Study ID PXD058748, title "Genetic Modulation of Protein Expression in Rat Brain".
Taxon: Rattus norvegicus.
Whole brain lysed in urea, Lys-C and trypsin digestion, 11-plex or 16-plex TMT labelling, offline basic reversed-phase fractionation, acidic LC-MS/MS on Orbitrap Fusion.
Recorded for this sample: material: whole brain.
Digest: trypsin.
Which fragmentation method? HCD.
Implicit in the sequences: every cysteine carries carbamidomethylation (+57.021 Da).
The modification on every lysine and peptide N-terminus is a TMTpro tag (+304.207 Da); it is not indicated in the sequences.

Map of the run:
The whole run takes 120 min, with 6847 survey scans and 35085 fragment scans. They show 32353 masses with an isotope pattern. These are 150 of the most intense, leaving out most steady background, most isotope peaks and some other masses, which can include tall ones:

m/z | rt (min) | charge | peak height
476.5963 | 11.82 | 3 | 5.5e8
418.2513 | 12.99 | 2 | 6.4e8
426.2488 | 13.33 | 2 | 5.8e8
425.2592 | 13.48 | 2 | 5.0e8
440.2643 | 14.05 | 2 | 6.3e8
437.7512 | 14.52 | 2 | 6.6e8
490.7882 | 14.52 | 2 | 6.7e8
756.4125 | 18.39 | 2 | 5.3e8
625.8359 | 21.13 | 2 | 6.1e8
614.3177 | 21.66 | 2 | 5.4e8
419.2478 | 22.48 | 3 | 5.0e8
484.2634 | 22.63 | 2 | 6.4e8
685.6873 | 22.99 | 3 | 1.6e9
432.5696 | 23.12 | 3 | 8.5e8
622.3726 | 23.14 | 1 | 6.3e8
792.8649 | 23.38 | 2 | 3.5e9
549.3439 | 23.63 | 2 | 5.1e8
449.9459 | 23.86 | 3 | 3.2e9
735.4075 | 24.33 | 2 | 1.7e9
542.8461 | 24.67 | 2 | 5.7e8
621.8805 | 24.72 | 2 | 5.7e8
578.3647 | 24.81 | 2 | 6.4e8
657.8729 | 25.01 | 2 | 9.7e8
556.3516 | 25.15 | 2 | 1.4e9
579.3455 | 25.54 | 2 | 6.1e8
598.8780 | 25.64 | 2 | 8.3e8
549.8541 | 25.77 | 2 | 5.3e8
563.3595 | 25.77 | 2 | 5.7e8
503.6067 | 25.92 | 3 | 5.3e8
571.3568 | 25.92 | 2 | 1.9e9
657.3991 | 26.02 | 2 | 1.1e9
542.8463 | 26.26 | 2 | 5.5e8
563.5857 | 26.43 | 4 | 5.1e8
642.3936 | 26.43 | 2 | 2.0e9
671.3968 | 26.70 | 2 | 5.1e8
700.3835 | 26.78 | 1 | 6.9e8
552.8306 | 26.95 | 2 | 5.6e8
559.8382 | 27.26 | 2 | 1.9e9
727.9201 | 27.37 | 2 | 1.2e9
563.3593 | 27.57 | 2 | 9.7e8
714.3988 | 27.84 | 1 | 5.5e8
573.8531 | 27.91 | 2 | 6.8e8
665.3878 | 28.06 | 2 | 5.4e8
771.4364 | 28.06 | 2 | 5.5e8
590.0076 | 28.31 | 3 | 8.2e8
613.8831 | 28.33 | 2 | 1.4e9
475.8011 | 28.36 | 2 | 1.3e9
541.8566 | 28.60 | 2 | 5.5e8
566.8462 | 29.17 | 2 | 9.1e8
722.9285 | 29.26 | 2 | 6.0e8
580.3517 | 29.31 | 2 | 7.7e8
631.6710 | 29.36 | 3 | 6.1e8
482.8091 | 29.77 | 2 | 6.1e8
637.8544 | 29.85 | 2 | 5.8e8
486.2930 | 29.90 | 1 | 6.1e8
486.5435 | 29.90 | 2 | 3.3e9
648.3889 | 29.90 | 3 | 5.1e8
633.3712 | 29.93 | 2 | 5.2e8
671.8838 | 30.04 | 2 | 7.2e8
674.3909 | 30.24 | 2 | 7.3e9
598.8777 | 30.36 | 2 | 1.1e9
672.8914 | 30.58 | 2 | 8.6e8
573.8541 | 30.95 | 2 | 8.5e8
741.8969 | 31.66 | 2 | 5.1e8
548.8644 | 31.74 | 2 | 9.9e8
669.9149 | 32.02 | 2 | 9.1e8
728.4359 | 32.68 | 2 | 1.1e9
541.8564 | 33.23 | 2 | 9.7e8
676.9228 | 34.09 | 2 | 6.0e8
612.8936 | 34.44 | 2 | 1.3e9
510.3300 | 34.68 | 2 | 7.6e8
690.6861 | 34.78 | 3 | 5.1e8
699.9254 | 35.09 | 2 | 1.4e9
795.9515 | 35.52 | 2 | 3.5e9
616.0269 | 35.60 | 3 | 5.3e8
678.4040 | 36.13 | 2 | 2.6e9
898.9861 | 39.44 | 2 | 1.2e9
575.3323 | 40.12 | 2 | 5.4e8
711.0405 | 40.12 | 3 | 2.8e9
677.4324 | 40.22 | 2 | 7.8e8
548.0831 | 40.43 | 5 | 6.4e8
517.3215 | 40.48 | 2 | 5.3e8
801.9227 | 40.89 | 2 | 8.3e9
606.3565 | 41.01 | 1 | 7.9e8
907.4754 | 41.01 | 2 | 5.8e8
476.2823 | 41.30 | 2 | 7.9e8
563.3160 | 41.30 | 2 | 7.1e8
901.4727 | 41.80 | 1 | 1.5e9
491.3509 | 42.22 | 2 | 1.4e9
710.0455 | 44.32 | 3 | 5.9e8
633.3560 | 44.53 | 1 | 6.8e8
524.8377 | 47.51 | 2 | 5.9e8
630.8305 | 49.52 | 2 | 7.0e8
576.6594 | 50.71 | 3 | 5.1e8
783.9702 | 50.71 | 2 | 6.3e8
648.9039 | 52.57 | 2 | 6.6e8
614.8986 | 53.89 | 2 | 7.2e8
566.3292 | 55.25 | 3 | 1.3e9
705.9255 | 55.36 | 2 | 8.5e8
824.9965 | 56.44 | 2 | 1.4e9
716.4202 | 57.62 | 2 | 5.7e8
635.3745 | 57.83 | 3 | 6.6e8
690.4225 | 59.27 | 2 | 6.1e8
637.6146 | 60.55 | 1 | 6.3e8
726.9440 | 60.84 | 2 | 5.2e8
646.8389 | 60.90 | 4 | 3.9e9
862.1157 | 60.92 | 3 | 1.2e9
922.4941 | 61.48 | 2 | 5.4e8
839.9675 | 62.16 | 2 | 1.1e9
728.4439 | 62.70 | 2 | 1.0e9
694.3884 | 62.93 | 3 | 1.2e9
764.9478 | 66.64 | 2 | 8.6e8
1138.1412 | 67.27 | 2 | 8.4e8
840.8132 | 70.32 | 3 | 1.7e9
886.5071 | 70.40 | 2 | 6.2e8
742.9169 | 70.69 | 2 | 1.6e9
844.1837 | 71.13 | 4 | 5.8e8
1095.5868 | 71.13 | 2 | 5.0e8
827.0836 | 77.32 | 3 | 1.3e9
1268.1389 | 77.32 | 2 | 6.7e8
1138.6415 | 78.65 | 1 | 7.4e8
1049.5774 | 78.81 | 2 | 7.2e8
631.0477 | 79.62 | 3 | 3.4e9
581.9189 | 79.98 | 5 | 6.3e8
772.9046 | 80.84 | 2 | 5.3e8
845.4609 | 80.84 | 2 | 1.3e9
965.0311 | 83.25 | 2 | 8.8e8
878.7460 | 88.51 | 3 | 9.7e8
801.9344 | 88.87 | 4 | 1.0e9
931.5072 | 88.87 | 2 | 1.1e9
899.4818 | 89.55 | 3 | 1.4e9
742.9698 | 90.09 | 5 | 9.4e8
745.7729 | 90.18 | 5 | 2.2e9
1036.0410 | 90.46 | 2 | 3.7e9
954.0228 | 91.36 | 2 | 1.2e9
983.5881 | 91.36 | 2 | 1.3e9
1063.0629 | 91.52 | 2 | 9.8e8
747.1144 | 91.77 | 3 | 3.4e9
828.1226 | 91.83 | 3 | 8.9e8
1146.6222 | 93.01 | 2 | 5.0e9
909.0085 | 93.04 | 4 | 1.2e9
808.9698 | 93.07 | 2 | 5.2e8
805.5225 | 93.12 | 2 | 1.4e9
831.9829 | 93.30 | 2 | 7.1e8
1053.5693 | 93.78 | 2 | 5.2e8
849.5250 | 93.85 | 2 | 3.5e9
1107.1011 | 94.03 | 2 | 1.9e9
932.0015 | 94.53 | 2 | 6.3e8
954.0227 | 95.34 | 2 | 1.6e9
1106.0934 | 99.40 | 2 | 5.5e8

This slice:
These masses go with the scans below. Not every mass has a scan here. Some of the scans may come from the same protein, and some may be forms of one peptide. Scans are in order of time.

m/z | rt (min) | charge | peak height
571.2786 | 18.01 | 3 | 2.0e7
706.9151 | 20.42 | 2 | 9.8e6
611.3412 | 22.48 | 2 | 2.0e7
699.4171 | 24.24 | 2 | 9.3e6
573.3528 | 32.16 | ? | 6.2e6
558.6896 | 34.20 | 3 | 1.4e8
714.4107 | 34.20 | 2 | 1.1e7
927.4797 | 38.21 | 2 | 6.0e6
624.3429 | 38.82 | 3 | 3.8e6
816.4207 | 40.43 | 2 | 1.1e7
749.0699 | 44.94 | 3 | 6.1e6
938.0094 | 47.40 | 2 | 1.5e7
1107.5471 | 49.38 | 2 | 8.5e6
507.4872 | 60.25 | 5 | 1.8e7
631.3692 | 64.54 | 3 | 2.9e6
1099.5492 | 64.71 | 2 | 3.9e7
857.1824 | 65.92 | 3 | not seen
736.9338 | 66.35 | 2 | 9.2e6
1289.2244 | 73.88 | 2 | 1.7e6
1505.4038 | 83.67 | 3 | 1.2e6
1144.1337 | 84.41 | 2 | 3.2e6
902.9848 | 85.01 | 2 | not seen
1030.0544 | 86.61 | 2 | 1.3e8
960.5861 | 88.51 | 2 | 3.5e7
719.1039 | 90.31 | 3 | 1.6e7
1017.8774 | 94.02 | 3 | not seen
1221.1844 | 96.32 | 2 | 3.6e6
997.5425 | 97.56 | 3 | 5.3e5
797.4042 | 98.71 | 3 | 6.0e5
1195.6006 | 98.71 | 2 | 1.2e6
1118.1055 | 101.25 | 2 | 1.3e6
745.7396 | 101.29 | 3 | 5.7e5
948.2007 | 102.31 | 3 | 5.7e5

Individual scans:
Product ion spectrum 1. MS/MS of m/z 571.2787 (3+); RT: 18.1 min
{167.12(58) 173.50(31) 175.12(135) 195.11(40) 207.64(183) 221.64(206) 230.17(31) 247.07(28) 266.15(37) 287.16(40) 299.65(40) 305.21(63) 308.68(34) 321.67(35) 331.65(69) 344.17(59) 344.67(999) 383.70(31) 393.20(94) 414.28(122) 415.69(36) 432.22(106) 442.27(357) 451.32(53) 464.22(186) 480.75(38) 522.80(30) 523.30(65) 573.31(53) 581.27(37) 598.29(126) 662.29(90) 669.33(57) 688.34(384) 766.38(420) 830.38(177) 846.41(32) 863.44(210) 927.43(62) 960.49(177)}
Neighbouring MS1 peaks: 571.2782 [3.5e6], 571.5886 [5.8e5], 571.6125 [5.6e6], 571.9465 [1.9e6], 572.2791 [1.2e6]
What each peak is: 167.12 = int PP-28; 175.12 = y1; 195.11 = int PP; 221.64 = b1^2; 247.07 = int MD; 266.15 = int PPA; 287.16 = b2^2; 299.65 = y5-64^2; 305.21 = cleaved tag; 331.65 = y5^2; 344.67 = b3^2; 383.70 = y7-64^2; 393.20 = b4^2; 414.28 = a1; 415.69 = y7^2; 432.22 = y8-64^2; 442.27 = b1; 464.22 = y8^2; 573.31 = b2; 598.29 = y5-64; 662.29 = y5; 669.33 = y6-64; 688.34 = b3; 766.38 = y7-64; 830.38 = y7; 863.44 = y8-64; 927.43 = y8; 960.49 = y9-64
Proposed peptide: HMDPPPAPM[+15.9949]QDR
Confidence: near certain, 99%
Alternatives: none

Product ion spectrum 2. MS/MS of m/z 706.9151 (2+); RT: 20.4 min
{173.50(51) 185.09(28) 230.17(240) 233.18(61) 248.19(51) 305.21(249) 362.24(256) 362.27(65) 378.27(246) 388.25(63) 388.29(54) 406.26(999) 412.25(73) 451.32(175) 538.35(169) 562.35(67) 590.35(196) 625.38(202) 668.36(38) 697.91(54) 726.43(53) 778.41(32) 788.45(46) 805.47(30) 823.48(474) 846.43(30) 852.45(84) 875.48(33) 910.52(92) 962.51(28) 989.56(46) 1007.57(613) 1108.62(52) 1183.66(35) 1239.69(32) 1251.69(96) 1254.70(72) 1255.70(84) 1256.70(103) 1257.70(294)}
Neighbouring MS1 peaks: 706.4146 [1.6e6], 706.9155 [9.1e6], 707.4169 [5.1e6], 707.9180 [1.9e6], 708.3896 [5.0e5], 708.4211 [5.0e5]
What each peak is: 185.09 = int PS; 305.21 = cleaved tag; 378.27 = a1; 406.26 = b1; 412.25 = y5^2; 451.32 = y1; 538.35 = y2; 562.35 = a3; 590.35 = b3; 625.38 = y3; 697.91 = prec-18^2; 726.43 = y4; 788.45 = b5; 805.47 = y5-18; 823.48 = y5; 875.48 = b6; 910.52 = y6; 962.51 = b7; 989.56 = y7-18; 1007.57 = y7
Proposed peptide: TPSPTSSK
Confidence: near certain, 99%
Alternatives: none

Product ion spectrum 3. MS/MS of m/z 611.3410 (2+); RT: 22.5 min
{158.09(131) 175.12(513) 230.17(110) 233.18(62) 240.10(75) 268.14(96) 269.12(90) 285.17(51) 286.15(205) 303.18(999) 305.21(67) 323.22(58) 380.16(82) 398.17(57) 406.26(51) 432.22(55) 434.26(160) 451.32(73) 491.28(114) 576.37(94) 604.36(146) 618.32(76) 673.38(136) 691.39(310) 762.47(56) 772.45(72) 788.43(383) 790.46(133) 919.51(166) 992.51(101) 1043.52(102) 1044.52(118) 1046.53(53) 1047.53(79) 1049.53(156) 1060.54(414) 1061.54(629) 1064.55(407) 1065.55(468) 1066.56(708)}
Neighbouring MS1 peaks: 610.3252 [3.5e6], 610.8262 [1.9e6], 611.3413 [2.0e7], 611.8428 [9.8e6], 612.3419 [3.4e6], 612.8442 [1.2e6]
What each peak is: 158.09 = y1-17; 175.12 = y1; 285.17 = y2-18; 286.15 = y2-17; 303.18 = y2; 305.21 = cleaved tag; 406.26 = a1; 432.22 = y3; 434.26 = b1; 491.28 = b2; 576.37 = a3; 604.36 = b3; 618.32 = y5; 673.38 = b4-18; 691.39 = b4; 762.47 = a5; 772.45 = b5-18; 788.43 = y7; 790.46 = b5; 919.51 = b6
Proposed peptide: EGLSVEQR
Confidence: near certain, 99%
Alternatives: none

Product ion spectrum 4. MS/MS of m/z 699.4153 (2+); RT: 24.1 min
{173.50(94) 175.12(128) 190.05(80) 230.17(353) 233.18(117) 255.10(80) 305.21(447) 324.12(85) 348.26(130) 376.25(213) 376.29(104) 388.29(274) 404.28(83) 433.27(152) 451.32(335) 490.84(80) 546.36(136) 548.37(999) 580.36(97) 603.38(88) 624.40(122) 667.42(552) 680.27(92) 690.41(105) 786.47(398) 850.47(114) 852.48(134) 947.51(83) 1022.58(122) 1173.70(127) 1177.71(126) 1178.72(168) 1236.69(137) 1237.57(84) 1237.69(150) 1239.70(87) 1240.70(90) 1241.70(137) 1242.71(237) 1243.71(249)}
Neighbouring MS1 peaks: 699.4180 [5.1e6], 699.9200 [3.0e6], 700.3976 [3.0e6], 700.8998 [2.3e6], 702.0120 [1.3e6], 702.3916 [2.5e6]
What each peak is: 305.21 = cleaved tag; 348.26 = a1; 376.25 = b1; 433.27 = b2; 451.32 = y1; 546.36 = b3; 580.36 = y2; 603.38 = b4; 690.41 = b5; 852.48 = y5; 947.51 = b7; 1022.58 = y7
Proposed peptide: AGLGSQEK
Confidence: near certain, 99%
Alternatives: none

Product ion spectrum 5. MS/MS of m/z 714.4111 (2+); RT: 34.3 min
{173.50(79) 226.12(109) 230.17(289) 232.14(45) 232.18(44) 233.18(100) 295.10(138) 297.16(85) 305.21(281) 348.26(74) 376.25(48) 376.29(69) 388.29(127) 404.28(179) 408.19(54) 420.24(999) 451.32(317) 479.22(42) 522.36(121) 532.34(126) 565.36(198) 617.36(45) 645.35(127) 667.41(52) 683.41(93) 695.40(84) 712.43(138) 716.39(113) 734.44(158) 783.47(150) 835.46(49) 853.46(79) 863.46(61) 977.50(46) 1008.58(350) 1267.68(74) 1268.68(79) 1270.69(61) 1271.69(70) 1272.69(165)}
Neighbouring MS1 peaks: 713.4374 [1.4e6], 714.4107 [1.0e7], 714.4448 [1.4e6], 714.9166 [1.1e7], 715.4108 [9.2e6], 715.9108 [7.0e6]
What each peak is: 226.12 = int PQ; 297.16 = int PQA; 305.21 = cleaved tag; 420.24 = b1; 451.32 = y1; 565.36 = y2; 617.36 = a3; 645.35 = b3; 695.40 = y3-17; 712.43 = y3; 716.39 = b4; 783.47 = y4; 835.46 = a5; 863.46 = b5; 977.50 = b6; 1008.58 = y6
Proposed peptide: DPQAFNK
Confidence: near certain, 99%
Alternatives: none

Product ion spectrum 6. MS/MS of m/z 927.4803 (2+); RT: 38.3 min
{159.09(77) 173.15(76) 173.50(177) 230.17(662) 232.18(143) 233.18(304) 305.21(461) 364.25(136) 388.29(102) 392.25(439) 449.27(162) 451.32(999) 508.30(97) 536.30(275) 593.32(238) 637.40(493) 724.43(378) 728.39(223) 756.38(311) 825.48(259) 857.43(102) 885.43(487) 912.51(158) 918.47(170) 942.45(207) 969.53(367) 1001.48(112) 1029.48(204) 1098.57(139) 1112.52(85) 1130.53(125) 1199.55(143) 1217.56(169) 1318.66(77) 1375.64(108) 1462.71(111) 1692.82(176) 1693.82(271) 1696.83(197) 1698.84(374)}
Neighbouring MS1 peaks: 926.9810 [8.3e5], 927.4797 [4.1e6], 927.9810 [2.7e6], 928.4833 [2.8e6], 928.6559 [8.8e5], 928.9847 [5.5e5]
What each peak is: 159.09 = immonium W; 305.21 = cleaved tag; 364.25 = a1; 392.25 = b1; 449.27 = b2; 451.32 = y1; 508.30 = a3; 536.30 = b3; 593.32 = b4; 637.40 = y2; 724.43 = y3; 728.39 = a5; 756.38 = b5; 825.48 = y4; 857.43 = a6; 885.43 = b6; 912.51 = y5; 918.47 = prec-18^2; 942.45 = b7; 969.53 = y6; 1001.48 = a8; 1029.48 = b8; 1098.57 = y7; 1112.52 = b9-18; 1130.53 = b9; 1199.55 = b10-18; 1217.56 = b10; 1318.66 = y9; 1462.71 = y11
Proposed peptide: SGSGYEGSTSWK
Confidence: near certain, 99%
Alternatives: none

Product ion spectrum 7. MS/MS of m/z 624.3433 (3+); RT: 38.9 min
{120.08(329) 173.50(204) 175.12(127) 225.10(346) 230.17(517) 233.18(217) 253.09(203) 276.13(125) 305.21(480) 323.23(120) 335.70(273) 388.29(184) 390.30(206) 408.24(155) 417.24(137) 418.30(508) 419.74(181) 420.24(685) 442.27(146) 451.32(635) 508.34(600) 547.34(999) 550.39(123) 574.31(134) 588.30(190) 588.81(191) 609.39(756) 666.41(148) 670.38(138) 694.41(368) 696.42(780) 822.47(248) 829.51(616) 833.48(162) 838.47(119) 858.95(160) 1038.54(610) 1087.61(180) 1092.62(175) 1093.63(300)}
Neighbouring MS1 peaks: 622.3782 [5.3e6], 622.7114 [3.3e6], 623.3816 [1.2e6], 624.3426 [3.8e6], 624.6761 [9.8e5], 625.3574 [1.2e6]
What each peak is: 120.08 = immonium F; 225.10 = int HS; 253.09 = int DH; 276.13 = int FQ; 305.21 = cleaved tag; 390.30 = a1; 408.24 = y5-18^2; 417.24 = y5^2; 418.30 = b1; 451.32 = y1; 508.34 = y2; 547.34 = b2; 588.30 = b7^2; 588.81 = b7^2 iso1; 609.39 = y3; 666.41 = a3; 694.41 = b3; 696.42 = y4; 822.47 = b4; 833.48 = y5; 1038.54 = b6
Proposed peptide: LEFQTDHSTGK
Confidence: near certain, 99%
Alternatives: none

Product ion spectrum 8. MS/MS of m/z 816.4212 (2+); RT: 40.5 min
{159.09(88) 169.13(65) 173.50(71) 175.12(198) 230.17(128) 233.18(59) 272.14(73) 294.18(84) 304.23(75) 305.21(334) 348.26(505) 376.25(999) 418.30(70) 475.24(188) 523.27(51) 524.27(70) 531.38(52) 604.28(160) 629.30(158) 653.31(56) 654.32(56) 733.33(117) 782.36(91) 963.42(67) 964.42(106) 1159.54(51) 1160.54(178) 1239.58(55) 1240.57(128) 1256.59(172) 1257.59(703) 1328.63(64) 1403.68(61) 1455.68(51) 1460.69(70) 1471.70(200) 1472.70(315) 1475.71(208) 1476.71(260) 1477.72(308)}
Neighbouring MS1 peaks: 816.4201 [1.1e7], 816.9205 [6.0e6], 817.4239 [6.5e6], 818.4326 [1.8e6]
What each peak is: 159.09 = immonium W; 175.12 = y1; 272.14 = y2-17; 294.18 = int PPV; 305.21 = cleaved tag; 348.26 = a1; 376.25 = b1; 475.24 = y3; 524.27 = int PPVTE; 604.28 = y4; 653.31 = int PPVTEE; 733.33 = y5; 963.42 = y7; 1159.54 = y9; 1239.58 = y10-17; 1256.59 = y10
Proposed peptide: APPVTEEEWNR
Confidence: near certain, 99%
Alternatives: none

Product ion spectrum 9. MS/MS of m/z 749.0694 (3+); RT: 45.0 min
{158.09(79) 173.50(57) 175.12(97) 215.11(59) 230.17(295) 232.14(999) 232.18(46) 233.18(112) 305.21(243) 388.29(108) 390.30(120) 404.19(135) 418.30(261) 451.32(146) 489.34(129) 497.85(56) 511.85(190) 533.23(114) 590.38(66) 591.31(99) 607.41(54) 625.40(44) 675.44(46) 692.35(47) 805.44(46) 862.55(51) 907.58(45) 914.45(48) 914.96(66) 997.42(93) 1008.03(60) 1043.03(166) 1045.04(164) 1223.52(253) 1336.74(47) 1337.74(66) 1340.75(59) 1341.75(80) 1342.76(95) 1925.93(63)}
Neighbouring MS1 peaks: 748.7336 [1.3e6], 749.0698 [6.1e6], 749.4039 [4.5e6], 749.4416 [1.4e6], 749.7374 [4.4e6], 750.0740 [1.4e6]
What each peak is: 158.09 = y1-17; 175.12 = y1; 215.11 = y2-17; 232.14 = y2; 305.21 = cleaved tag; 390.30 = a1; 404.19 = y4; 418.30 = b1; 489.34 = b2; 511.85 = b4^2; 533.23 = y5; 590.38 = b3; 914.45 = y14^2; 914.96 = y14^2 iso1; 997.42 = y9; 1223.52 = y11
Proposed peptide: LATKPETSFEEGDGR
Confidence: near certain, 99%
Alternatives: none

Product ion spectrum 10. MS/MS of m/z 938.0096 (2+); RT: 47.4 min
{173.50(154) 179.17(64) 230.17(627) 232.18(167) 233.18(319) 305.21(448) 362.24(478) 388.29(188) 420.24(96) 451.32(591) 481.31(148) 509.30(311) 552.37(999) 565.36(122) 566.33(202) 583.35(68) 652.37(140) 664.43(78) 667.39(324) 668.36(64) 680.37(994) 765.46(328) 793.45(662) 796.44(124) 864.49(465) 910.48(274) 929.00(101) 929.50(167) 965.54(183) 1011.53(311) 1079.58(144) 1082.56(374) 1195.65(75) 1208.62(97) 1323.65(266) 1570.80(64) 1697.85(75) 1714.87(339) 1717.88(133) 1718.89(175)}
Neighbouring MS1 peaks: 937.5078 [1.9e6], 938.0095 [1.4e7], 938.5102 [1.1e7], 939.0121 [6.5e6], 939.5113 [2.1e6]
What each peak is: 305.21 = cleaved tag; 362.24 = b1; 451.32 = y1; 481.31 = a2; 509.30 = b2; 552.37 = y2; 566.33 = b3; 652.37 = a4; 667.39 = y3; 680.37 = b4; 765.46 = a5; 793.45 = b5; 796.44 = y4; 864.49 = b6; 910.48 = y5; 929.00 = prec-18^2; 929.50 = prec-17^2; 965.54 = b7; 1011.53 = y6; 1079.58 = b8; 1082.56 = y7; 1195.65 = y8; 1208.62 = b9; 1323.65 = b10
Proposed peptide: GFGNIATNEDTK
Confidence: near certain, 99%
Alternatives: none

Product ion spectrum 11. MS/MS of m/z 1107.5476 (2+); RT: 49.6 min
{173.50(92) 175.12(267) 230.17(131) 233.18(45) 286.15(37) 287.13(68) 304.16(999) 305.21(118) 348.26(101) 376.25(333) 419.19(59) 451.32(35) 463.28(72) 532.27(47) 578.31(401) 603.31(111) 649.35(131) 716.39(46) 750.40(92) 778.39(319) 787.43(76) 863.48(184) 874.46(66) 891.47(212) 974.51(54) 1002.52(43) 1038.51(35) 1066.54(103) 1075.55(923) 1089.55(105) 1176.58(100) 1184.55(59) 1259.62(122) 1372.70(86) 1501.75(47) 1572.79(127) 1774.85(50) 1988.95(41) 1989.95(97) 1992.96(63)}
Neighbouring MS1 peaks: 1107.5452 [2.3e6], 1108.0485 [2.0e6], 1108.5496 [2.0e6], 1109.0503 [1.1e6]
What each peak is: 175.12 = y1; 286.15 = y2-18; 287.13 = y2-17; 304.16 = y2; 305.21 = cleaved tag; 348.26 = a1; 376.25 = b1; 419.19 = y3; 463.28 = b2; 532.27 = y4; 578.31 = b3; 603.31 = y5; 649.35 = b4; 716.39 = y6; 750.40 = a5; 778.39 = b5; 787.43 = y7; 863.48 = a6; 874.46 = y8; 891.47 = b6; 974.51 = b7-64; 1002.52 = y9; 1038.51 = b7; 1075.55 = prec-64^2; 1089.55 = y10; 1176.58 = y11; 1259.62 = y12-64; 1372.70 = y13-64; 1501.75 = y14-64; 1572.79 = y15-64; 1774.85 = y17-64
Proposed peptide: ASDAEIM[+15.9949]SSQSALALDER
Confidence: near certain, 99%
Alternatives: none

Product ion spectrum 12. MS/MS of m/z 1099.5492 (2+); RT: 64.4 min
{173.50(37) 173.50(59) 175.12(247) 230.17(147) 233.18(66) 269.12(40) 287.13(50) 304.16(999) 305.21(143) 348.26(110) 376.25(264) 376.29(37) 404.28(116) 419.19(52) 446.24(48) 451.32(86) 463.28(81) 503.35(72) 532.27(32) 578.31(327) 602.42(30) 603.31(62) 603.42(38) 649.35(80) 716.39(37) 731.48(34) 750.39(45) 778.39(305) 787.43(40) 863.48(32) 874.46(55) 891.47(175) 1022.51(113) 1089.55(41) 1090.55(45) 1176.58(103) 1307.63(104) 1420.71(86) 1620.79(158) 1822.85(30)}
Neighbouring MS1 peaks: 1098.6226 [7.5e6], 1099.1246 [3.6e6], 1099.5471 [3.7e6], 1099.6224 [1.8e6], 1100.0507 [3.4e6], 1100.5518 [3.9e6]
Relative to scan 11, the neutral mass is about 16.00 Da lighter. Shared peaks include scan 11's y3, y4, y5, y6, y7, y8, y10 and y11. Moved by the same mass: that scan's b7 to 1022.51.
What each peak is: 175.12 = y1; 287.13 = y2-17; 304.16 = y2; 305.21 = cleaved tag; 348.26 = a1; 376.25 = b1; 419.19 = y3; 463.28 = b2; 532.27 = y4; 578.31 = b3; 603.31 = y5; 649.35 = b4; 716.39 = y6; 750.39 = a5; 778.39 = b5; 787.43 = y7; 863.48 = a6; 874.46 = y8; 891.47 = b6; 1022.51 = b7; 1089.55 = y10; 1090.55 = prec-18^2; 1176.58 = y11; 1307.63 = y12; 1420.71 = y13; 1620.79 = y15; 1822.85 = y17
Proposed peptide: ASDAEIMSSQSALALDER
Confidence: near certain, 99%
Alternatives: none

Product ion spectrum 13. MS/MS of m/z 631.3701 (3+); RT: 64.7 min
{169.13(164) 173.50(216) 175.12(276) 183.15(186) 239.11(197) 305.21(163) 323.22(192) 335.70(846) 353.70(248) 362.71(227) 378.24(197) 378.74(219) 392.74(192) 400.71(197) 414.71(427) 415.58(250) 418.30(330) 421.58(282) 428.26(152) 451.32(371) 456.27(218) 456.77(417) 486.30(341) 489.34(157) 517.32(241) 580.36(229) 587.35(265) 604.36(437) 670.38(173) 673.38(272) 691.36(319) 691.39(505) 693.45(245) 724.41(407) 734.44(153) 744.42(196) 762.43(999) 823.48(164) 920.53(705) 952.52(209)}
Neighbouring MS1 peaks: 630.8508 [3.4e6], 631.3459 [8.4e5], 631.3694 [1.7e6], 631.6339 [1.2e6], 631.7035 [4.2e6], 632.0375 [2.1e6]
What each peak is: 175.12 = y1; 239.11 = int HT; 305.21 = cleaved tag; 353.70 = y6-18^2; 362.71 = y6^2; 418.30 = b1; 486.30 = y4; 489.34 = b2; 587.35 = y5; 604.36 = b3; 673.38 = b4-18; 691.39 = b4; 724.41 = y6; 734.44 = a5; 744.42 = b5-18; 762.43 = b5; 823.48 = y7; 920.53 = y8
Proposed peptide: IADSAPLPVHTPTLR
Confidence: near certain, 99%
Alternatives: none

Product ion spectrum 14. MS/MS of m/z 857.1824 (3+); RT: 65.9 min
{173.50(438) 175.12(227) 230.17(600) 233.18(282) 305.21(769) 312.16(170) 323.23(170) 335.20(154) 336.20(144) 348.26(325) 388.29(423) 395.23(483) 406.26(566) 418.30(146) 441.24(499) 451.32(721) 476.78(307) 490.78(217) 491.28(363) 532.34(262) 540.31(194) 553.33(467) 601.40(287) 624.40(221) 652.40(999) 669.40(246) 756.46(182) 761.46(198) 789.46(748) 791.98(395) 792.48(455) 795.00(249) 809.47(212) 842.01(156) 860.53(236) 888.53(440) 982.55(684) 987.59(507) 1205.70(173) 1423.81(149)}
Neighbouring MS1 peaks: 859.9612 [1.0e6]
What each peak is: 305.21 = cleaved tag; 336.20 = int VHV; 395.23 = b4^2; 406.26 = b1; 451.32 = y1; 553.33 = b2; 601.40 = int PAK; 624.40 = a3; 652.40 = b3; 756.46 = y4; 761.46 = a4; 789.46 = b4; 791.98 = y9^2; 792.48 = y9^2 iso1; 860.53 = a5; 888.53 = b5; 982.55 = y6; 987.59 = b6
Proposed peptide: TFVHVVPAKPEGTFK
Confidence: near certain, 99%
Alternatives: none

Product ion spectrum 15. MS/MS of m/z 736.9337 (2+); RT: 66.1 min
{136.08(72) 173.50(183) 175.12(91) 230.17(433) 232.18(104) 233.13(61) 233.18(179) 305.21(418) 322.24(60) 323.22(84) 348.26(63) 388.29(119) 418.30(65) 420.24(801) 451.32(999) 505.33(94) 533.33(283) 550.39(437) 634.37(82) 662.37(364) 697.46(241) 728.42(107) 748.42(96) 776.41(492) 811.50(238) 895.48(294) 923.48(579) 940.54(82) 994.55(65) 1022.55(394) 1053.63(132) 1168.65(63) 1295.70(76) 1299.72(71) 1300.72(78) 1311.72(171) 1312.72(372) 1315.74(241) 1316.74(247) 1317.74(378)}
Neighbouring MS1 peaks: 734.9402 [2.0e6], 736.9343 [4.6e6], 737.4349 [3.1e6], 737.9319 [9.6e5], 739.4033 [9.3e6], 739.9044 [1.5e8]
What each peak is: 305.21 = cleaved tag; 420.24 = b1; 451.32 = y1; 505.33 = a2; 533.33 = b2; 550.39 = y2; 634.37 = a3; 662.37 = b3; 697.46 = y3; 728.42 = prec-17^2; 748.42 = a4; 776.41 = b4; 811.50 = y4; 895.48 = a5; 923.48 = b5; 940.54 = y5; 994.55 = a6; 1022.55 = b6; 1053.63 = y6
Proposed peptide: DLENFVK
Confidence: near certain, 99%
Alternatives: none

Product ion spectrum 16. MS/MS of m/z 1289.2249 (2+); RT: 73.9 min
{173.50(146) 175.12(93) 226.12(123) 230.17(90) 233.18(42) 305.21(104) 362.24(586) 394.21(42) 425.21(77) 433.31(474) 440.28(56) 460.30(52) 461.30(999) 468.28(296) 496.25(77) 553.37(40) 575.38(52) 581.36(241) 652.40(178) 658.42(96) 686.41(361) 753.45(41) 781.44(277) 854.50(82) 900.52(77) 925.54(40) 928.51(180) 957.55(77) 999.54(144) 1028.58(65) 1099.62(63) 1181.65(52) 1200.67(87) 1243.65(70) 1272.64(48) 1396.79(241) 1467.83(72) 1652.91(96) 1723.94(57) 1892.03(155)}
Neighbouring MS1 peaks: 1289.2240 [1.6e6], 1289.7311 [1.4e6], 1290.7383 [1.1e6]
What each peak is: 175.12 = y1; 226.12 = int PQ; 305.21 = cleaved tag; 362.24 = b1; 394.21 = int PQPA; 425.21 = int PAAGGA; 433.31 = a2; 461.30 = b2; 658.42 = a4; 686.41 = b4; 854.50 = b6; 900.52 = y9; 925.54 = b7; 957.55 = y10; 1028.58 = y11; 1099.62 = y12; 1181.65 = b11; 1200.67 = y13; 1396.79 = y15; 1467.83 = y16; 1652.91 = y19; 1723.94 = y20; 1892.03 = y22
Proposed peptide: GVPQPAAGGAAPVTAAGGGANSLLLR
Confidence: near certain, 99%
Alternatives: none

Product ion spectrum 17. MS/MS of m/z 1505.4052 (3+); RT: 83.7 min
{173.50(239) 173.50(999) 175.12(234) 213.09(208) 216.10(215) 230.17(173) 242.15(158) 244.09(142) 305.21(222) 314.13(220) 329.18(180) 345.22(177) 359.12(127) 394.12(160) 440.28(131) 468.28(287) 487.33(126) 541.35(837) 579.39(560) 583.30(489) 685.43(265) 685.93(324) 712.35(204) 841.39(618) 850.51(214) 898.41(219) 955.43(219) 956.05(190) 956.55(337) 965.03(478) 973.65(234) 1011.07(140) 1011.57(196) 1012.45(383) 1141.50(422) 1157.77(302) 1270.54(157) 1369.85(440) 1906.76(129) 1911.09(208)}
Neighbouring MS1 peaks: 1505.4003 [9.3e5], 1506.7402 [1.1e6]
What each peak is: 175.12 = y1; 213.09 = int PD; 216.10 = int SQ; 242.15 = int QL; 244.09 = int DQ; 305.21 = cleaved tag; 314.13 = int PDT; 329.18 = int LSQ; 345.22 = y3; 359.12 = int DQD; 394.12 = int DYD; 440.28 = a1; 468.28 = b1; 487.33 = y6^2; 541.35 = y5; 579.39 = y8^2; 583.30 = b2; 685.43 = y10^2; 685.93 = y10^2 iso1; 712.35 = b3; 841.39 = b4; 898.41 = b5; 955.43 = b6; 956.05 = y15^2; 956.55 = y15^2 iso1; 973.65 = y6; 1011.07 = y16-18^2; 1011.57 = y16-17^2; 1012.45 = b7; 1141.50 = b8; 1157.77 = y8; 1270.54 = b9; 1369.85 = y10; 1911.09 = y15
Proposed peptide: YDEEGGGEEDQDYDLSQLQQPDTVEPDAIKPVGIR
Confidence: near certain, 99%
Alternatives: none

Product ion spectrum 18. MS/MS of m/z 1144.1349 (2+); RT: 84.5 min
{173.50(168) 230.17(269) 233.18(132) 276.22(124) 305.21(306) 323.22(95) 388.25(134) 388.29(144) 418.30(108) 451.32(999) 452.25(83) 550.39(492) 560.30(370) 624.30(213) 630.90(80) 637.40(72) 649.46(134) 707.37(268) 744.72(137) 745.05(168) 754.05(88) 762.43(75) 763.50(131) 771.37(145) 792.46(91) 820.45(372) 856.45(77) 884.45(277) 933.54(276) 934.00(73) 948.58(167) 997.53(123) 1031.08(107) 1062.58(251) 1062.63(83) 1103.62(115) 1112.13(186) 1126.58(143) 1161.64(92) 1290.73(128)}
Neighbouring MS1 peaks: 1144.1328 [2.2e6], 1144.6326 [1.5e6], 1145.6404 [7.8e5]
What each peak is: 305.21 = cleaved tag; 451.32 = y1; 452.25 = b1; 550.39 = y2; 560.30 = b3-64; 624.30 = b3; 649.46 = y3; 707.37 = b4-64; 763.50 = y4; 771.37 = b4; 820.45 = b5-64; 856.45 = a5; 884.45 = b5; 933.54 = b6-64; 948.58 = y6; 997.53 = b6; 1062.58 = b7-64; 1062.63 = y7; 1112.13 = prec-64^2; 1126.58 = b7; 1161.64 = b8-64; 1290.73 = y9
Proposed peptide: M[+15.9949]GDFLIEVNGQNVVK
Confidence: near certain, 99%
Alternatives: none

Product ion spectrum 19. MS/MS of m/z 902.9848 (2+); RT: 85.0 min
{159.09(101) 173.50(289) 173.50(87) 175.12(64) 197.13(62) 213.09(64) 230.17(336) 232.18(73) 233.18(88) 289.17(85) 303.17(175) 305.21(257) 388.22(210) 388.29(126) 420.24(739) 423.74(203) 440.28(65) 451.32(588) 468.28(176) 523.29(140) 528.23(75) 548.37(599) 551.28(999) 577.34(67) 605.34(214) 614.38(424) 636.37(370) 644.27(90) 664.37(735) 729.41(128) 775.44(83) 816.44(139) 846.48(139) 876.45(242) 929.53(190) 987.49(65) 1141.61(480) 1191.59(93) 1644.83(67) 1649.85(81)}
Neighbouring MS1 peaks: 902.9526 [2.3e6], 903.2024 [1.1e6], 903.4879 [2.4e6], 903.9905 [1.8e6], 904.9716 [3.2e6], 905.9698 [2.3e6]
What each peak is: 213.09 = int PD; 305.21 = cleaved tag; 420.24 = b1; 451.32 = y1; 523.29 = a2; 528.23 = int PDLSD; 551.28 = b2; 614.38 = y2; 636.37 = a3; 664.37 = b3; 729.41 = y3; 816.44 = y4; 876.45 = b5; 929.53 = y5; 1141.61 = y7; 1191.59 = b8
Proposed peptide: DMIPDLSDYK
Confidence: near certain, 99%
Alternatives: none

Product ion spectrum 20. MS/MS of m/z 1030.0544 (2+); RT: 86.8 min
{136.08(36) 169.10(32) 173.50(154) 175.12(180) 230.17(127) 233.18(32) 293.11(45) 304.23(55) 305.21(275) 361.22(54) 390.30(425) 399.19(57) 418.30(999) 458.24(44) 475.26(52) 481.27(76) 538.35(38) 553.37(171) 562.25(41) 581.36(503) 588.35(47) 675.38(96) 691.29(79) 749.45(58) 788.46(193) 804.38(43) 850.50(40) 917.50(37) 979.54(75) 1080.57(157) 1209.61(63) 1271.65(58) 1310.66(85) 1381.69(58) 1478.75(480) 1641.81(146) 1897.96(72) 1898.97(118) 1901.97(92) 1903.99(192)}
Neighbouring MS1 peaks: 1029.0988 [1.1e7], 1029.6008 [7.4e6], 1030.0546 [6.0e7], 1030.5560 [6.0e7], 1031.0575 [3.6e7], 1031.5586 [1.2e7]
What each peak is: 136.08 = immonium Y; 169.10 = int PA; 175.12 = y1; 293.11 = int EY; 305.21 = cleaved tag; 361.22 = y3; 390.30 = a1; 399.19 = int PATE; 418.30 = b1; 458.24 = y4-17; 475.26 = y4; 553.37 = a2; 562.25 = int PATEY; 581.36 = b2; 588.35 = y5; 675.38 = y6; 691.29 = int PATEYE; 749.45 = b4; 788.46 = y7; 850.50 = b5; 917.50 = y8; 979.54 = b6; 1080.57 = y9; 1209.61 = y10; 1271.65 = b8; 1310.66 = y11; 1381.69 = y12; 1478.75 = y13; 1641.81 = y14
Proposed peptide: LYPATEYEISLNSVR
Confidence: near certain, 99%
Alternatives: none

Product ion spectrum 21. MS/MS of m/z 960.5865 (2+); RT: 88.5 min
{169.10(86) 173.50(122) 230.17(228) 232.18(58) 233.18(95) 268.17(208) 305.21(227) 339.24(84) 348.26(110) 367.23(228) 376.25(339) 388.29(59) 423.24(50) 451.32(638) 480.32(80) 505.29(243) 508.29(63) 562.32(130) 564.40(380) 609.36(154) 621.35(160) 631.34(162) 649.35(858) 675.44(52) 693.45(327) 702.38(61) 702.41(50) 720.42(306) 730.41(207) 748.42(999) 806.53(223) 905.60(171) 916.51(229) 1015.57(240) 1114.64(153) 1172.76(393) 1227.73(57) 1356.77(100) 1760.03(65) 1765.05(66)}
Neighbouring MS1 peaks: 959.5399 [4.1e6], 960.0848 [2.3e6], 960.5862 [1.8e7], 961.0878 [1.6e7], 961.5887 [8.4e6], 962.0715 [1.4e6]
What each peak is: 169.10 = int PA; 268.17 = int VPA; 305.21 = cleaved tag; 348.26 = a1; 367.23 = int VPAV; 376.25 = b1; 451.32 = y1; 480.32 = int PAVVI; 505.29 = b2; 562.32 = b3; 564.40 = y2; 609.36 = int PAVVIE; 621.35 = a4; 631.34 = b4-18; 649.35 = b4; 675.44 = y3-18; 693.45 = y3; 720.42 = a5; 730.41 = b5-18; 748.42 = b5; 806.53 = y4; 905.60 = y5; 916.51 = b7; 1015.57 = b8; 1114.64 = b9; 1172.76 = y8; 1227.73 = b10; 1356.77 = b11
Proposed peptide: AEGSVPAVVIEIK
Confidence: near certain, 99%
Alternatives: none

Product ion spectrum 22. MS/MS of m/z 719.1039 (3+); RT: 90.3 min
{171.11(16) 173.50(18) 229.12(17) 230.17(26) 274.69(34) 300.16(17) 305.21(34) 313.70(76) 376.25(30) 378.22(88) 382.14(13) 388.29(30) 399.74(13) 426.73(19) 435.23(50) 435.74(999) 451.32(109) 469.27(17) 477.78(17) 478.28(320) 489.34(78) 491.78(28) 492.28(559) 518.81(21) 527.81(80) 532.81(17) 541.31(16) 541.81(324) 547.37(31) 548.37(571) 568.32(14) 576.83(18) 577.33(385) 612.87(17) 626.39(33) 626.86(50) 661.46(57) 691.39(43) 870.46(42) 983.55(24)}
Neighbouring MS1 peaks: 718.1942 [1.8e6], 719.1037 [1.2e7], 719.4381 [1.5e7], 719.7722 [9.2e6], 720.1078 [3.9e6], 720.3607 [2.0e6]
What each peak is: 171.11 = int VA; 229.12 = int DI; 274.69 = y2^2; 300.16 = int AVE; 305.21 = cleaved tag; 313.70 = b3^2; 376.25 = b1; 378.22 = b4^2; 382.14 = int HED; 426.73 = b5-18^2; 435.74 = b5^2; 451.32 = y1; 489.34 = b2; 492.28 = b6^2; 532.81 = b7-18^2; 541.81 = b7^2; 548.37 = y2; 568.32 = b8-18^2; 577.33 = b8^2; 626.39 = b3; 626.86 = b9^2; 661.46 = y3; 691.39 = b10^2; 870.46 = b5; 983.55 = b6
Proposed peptide: AIHEDIVAVELLPK
Confidence: near certain, 99%
Alternatives: none

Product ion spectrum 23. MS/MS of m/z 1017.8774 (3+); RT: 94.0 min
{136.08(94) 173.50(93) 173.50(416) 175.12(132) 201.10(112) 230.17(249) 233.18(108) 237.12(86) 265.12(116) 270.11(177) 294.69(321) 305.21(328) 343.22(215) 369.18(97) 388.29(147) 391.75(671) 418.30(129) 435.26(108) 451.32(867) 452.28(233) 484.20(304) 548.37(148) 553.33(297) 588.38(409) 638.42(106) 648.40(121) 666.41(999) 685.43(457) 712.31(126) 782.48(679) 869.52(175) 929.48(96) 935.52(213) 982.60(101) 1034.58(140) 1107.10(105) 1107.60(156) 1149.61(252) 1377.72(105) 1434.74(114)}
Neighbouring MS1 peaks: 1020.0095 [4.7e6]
What each peak is: 136.08 = immonium Y; 237.12 = int TY-28; 265.12 = int TY; 270.11 = int PGD; 294.69 = y2^2; 305.21 = cleaved tag; 343.22 = y3^2; 369.18 = int PGDV; 391.75 = y4^2; 435.26 = y5^2; 451.32 = y1; 452.28 = b1; 484.20 = int PGDVD; 553.33 = b2; 588.38 = y2; 638.42 = a3; 648.40 = b3-18; 666.41 = b3; 685.43 = y3; 782.48 = y4; 869.52 = y5; 935.52 = b6; 982.60 = y6; 1034.58 = b7; 1149.61 = b8; 1377.72 = b10; 1434.74 = b11
Proposed peptide: FTLPGDVDLDGITYEELSPPHK
Confidence: near certain, 99%
Alternatives: none

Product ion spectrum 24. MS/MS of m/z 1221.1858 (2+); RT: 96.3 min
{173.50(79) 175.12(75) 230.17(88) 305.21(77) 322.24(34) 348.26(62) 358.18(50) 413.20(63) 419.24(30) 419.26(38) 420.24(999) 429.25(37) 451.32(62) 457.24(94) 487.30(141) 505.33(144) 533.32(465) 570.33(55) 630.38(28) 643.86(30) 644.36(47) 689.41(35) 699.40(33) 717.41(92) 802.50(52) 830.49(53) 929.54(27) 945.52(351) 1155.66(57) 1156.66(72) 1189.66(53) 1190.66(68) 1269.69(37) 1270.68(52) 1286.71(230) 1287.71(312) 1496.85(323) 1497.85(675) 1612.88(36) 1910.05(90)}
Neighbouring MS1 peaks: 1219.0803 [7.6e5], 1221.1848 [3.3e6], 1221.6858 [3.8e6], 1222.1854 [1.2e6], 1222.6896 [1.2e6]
What each peak is: 175.12 = y1; 305.21 = cleaved tag; 358.18 = int PPY; 413.20 = int PSLD; 420.24 = b1; 457.24 = int PPYV; 487.30 = y4; 505.33 = a2; 533.32 = b2; 570.33 = int PPYVL; 630.38 = b3; 643.86 = y11^2; 644.36 = y11^2 iso1; 689.41 = a4; 699.40 = b4-18; 717.41 = b4; 802.50 = a5; 830.49 = b5; 929.54 = y8; 945.52 = b6; 1155.66 = b8; 1156.66 = b8 iso1; 1189.66 = y10; 1190.66 = y10 iso1; 1269.69 = y11-17; 1270.68 = y11-17 iso1; 1286.71 = y11; 1287.71 = y11 iso1; 1496.85 = y13
Proposed peptide: DLPSLDPLPPYVLTEAQLR
Confidence: near certain, 99%
Alternatives: none

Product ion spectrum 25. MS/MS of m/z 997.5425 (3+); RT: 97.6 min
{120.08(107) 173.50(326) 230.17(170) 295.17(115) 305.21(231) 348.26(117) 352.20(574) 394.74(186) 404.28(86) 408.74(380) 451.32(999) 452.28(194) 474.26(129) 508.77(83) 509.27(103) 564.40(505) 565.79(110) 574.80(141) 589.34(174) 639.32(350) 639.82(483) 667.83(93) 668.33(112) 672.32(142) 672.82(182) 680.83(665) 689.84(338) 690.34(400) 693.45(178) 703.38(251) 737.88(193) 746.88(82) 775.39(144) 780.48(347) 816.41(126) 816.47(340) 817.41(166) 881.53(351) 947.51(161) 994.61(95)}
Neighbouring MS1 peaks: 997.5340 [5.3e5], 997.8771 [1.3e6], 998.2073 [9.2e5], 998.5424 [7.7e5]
What each peak is: 120.08 = immonium F; 295.17 = b2^2; 305.21 = cleaved tag; 352.20 = b3^2; 408.74 = b4^2; 451.32 = y1; 452.28 = b1; 474.26 = b5^2; 508.77 = b6-18^2; 509.27 = b6-18^2 iso1; 564.40 = y2; 565.79 = b7-18^2; 574.80 = b7^2; 589.34 = b2; 639.32 = b8^2; 639.82 = b8^2 iso1; 680.83 = b9-18^2; 689.84 = b9^2; 690.34 = b9^2 iso1; 693.45 = y3; 703.38 = b3; 780.48 = y4; 816.41 = b12-18^2; 816.47 = b4; 881.53 = y5; 947.51 = b5; 994.61 = y6
Proposed peptide: FHNIMSNETIGTLSFLTSEIK
Confidence: near certain, 99%
Alternatives: none

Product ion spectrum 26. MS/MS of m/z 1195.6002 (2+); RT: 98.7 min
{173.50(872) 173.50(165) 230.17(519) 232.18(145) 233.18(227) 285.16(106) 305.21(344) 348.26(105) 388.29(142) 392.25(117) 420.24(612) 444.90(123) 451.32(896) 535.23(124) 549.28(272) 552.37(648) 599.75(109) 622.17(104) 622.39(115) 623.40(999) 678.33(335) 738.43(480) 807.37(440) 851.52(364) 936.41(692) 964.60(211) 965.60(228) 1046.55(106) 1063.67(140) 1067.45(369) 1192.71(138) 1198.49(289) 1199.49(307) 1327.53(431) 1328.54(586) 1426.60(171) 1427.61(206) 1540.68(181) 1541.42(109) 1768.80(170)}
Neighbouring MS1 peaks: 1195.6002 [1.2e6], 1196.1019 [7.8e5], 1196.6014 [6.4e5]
What each peak is: 305.21 = cleaved tag; 392.25 = a1; 420.24 = b1; 451.32 = y1; 549.28 = b2; 552.37 = y2; 623.40 = y3; 678.33 = b3; 738.43 = y4; 807.37 = b4; 851.52 = y5; 936.41 = b5; 964.60 = y6; 965.60 = y6 iso1; 1063.67 = y7; 1067.45 = b6; 1192.71 = y8; 1198.49 = b7; 1199.49 = b7 iso1; 1327.53 = b8; 1328.54 = b8 iso1; 1426.60 = b9; 1427.61 = b9 iso1
Proposed peptide: DEEEEMMEVLLDATK
Confidence: near certain, 99%
Alternatives: none

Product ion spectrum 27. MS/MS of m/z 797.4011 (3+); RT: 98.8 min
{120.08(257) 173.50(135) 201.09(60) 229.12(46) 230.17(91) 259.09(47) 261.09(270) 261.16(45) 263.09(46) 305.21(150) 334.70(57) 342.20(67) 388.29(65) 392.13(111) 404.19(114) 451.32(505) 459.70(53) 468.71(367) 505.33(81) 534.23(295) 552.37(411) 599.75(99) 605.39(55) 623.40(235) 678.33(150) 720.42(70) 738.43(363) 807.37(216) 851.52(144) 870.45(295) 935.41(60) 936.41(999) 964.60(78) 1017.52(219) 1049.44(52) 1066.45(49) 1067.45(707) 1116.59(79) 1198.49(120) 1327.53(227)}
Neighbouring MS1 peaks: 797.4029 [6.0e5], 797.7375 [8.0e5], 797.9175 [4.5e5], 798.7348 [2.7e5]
The same neutral mass as scan 26, in a different charge state and at about the same time. The peaks in common include scan 26's b7, b8, y1, y2, y3, y4, y5 and y6.
What each peak is: 229.12 = int EV; 259.09 = int EE; 261.09 = int EM; 263.09 = int MM; 305.21 = cleaved tag; 342.20 = int EVL; 392.13 = int EMM; 451.32 = y1; 552.37 = y2; 605.39 = y3-18; 623.40 = y3; 678.33 = b3; 720.42 = y4-18; 738.43 = y4; 807.37 = b4; 851.52 = y5; 936.41 = b5; 964.60 = y6; 1049.44 = b6-18; 1067.45 = b6; 1198.49 = b7; 1327.53 = b8
Proposed peptide: DEEEEMMEVLLDATK
Confidence: near certain, 99%
Alternatives: none

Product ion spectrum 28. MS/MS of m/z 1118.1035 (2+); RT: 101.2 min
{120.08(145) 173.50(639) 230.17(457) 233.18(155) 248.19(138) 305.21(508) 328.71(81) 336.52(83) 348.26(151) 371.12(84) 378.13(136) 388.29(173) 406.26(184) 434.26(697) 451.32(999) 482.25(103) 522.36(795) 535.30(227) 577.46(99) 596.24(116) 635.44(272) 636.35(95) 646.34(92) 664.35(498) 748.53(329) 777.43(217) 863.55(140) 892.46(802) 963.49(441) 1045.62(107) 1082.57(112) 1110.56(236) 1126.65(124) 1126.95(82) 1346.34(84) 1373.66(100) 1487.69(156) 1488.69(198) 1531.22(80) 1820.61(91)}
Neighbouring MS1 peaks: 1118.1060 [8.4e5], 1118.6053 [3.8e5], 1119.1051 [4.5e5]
What each peak is: 120.08 = immonium F; 305.21 = cleaved tag; 378.13 = int FDD; 406.26 = a1; 434.26 = b1; 451.32 = y1; 522.36 = y2; 535.30 = b2; 635.44 = y3; 636.35 = a3; 646.34 = b3-18; 664.35 = b3; 748.53 = y4; 777.43 = b4; 863.55 = y5; 892.46 = b5; 963.49 = b6; 1082.57 = a7; 1110.56 = b7; 1487.69 = b10; 1488.69 = b10 iso1
Proposed peptide: ETELDAFFDDLLAK
Confidence: near certain, 99%
Alternatives: none

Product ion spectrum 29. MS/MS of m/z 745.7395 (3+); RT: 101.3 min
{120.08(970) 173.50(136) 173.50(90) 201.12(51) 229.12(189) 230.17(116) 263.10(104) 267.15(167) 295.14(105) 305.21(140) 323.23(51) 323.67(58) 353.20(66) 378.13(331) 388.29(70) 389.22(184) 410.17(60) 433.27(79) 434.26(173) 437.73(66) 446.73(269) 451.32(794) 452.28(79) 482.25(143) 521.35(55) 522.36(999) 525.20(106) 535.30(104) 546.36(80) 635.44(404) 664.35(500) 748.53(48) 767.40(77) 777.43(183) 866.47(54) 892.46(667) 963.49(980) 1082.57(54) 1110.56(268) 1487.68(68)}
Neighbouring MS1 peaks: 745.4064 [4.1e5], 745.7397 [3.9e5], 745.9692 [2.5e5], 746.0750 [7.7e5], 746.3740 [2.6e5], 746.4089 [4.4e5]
The same neutral mass as scan 28, in a different charge state and at about the same time. Shared peaks include scan 28's b5, b6, b7, b10, y1, y2, y3 and y4.
What each peak is: 120.08 = immonium F; 201.12 = int LD-28; 229.12 = int LD; 263.10 = int FD; 267.15 = int FF-28; 295.14 = int FF; 305.21 = cleaved tag; 378.13 = int FDD; 410.17 = int FFD; 434.26 = b1; 451.32 = y1; 522.36 = y2; 525.20 = int FFDD; 535.30 = b2; 635.44 = y3; 664.35 = b3; 748.53 = y4; 777.43 = b4; 892.46 = b5; 963.49 = b6; 1082.57 = a7; 1110.56 = b7; 1487.68 = b10
Proposed peptide: ETELDAFFDDLLAK
Confidence: near certain, 99%
Alternatives: none

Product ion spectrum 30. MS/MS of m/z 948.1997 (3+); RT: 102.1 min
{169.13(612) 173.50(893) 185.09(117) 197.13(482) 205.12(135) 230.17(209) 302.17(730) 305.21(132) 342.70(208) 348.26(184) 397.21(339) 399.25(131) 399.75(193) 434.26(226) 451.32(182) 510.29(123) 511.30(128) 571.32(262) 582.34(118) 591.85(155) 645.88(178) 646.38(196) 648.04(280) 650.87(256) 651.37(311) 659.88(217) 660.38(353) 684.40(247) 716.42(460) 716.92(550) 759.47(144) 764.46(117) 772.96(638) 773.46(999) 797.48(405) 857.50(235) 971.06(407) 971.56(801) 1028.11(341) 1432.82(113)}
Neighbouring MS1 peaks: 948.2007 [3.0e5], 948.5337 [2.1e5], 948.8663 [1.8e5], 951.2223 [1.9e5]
What each peak is: 205.12 = y2; 302.17 = y3; 305.21 = cleaved tag; 342.70 = b3^2; 397.21 = int PALD; 399.25 = b4^2; 434.26 = b1; 510.29 = int PALDL; 571.32 = b2; 582.34 = b8-18^2; 650.87 = b9-18^2; 651.37 = b9-18^2 iso1; 659.88 = b9^2; 684.40 = b3; 716.42 = b10^2; 716.92 = b10^2 iso1; 772.96 = b11^2; 773.46 = b11^2 iso1; 797.48 = b4; 971.06 = b15^2; 971.56 = b15^2 iso1
Proposed peptide: EHILPSLSHLLPALDLLEASSPVS
Confidence: very likely, 90%
Alternatives: none

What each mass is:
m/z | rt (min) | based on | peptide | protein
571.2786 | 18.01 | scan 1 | HMDPPPAPM[+15.9949]QDR | Map1b
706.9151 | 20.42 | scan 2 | TPSPTSSK | Cap2
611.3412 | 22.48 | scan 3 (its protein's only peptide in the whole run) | EGLSVEQR | Fto (rests on one peptide)
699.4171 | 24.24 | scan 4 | AGLGSQEK | Shank1
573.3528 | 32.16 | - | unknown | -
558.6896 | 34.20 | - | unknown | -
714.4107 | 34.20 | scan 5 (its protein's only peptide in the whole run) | DPQAFNK | Dmxl1 (rests on one peptide)
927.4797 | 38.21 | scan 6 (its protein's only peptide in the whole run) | SGSGYEGSTSWK | Clec2l (rests on one peptide)
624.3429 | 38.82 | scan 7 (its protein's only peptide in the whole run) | LEFQTDHSTGK | Csmd2 (rests on one peptide)
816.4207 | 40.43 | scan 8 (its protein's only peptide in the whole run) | APPVTEEEWNR | Tbc1d17 (rests on one peptide)
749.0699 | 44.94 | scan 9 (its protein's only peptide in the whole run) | LATKPETSFEEGDGR | Ppfibp1 (rests on one peptide)
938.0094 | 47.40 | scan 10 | GFGNIATNEDTK | Fgb
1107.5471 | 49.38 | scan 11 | ASDAEIM[+15.9949]SSQSALALDER | Map1b
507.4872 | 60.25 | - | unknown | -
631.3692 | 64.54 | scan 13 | IADSAPLPVHTPTLR | Cdc42bpa
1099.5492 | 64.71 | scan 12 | ASDAEIMSSQSALALDER | Map1b
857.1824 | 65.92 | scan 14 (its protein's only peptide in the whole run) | TFVHVVPAKPEGTFK | Mrpl27 (rests on one peptide)
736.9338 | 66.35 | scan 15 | DLENFVK | Utrn
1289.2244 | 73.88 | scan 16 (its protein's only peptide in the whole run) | GVPQPAAGGAAPVTAAGGGANSLLLR | Phlpp1 (rests on one peptide)
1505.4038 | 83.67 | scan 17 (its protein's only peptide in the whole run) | YDEEGGGEEDQDYDLSQLQQPDTVEPDAIKPVGIR | Cdh2 (rests on one peptide)
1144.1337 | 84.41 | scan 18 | M[+15.9949]GDFLIEVNGQNVVK | Shank1
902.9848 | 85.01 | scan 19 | DMIPDLSDYK | Opa1
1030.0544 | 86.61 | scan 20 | LYPATEYEISLNSVR | Tnr
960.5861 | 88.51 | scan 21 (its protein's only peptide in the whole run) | AEGSVPAVVIEIK | Slc30a1 (rests on one peptide)
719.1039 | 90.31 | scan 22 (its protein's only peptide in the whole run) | AIHEDIVAVELLPK | Dis3 (rests on one peptide)
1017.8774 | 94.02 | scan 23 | FTLPGDVDLDGITYEELSPPHK | Nbas
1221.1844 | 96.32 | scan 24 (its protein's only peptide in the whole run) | DLPSLDPLPPYVLTEAQLR | Ctu2 (rests on one peptide)
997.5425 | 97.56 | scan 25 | FHNIMSNETIGTLSFLTSEIK | Ube4a
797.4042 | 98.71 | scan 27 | DEEEEMMEVLLDATK | Tnr
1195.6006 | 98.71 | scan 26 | DEEEEMMEVLLDATK | Tnr
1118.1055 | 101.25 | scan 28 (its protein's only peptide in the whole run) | ETELDAFFDDLLAK | Scgn (rests on one peptide)
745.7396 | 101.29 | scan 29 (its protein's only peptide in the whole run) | ETELDAFFDDLLAK | Scgn (rests on one peptide)
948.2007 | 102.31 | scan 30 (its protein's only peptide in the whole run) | EHILPSLSHLLPALDLLEASSPVS | Hdhd3 (rests on one peptide)

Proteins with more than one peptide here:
- Scans 1, 11 and 12: 2 peptides of Microtubule-associated protein 1B (Map1b, P15205). These scans cover residues 1470-1487 and 2190-2201 of its 2461 residues.
- Scans 4 and 18: 2 peptides of SH3 and multiple ankyrin repeat domains protein 1 (Shank1, Q9WV48). These scans cover residues 718-732 and 1430-1437 of its 2167 residues.
- Scans 20, 26 and 27: 2 peptides of Tenascin-R (Tnr, F1LQ63). These scans cover residues 812-826 and 923-937 of its 1358 residues.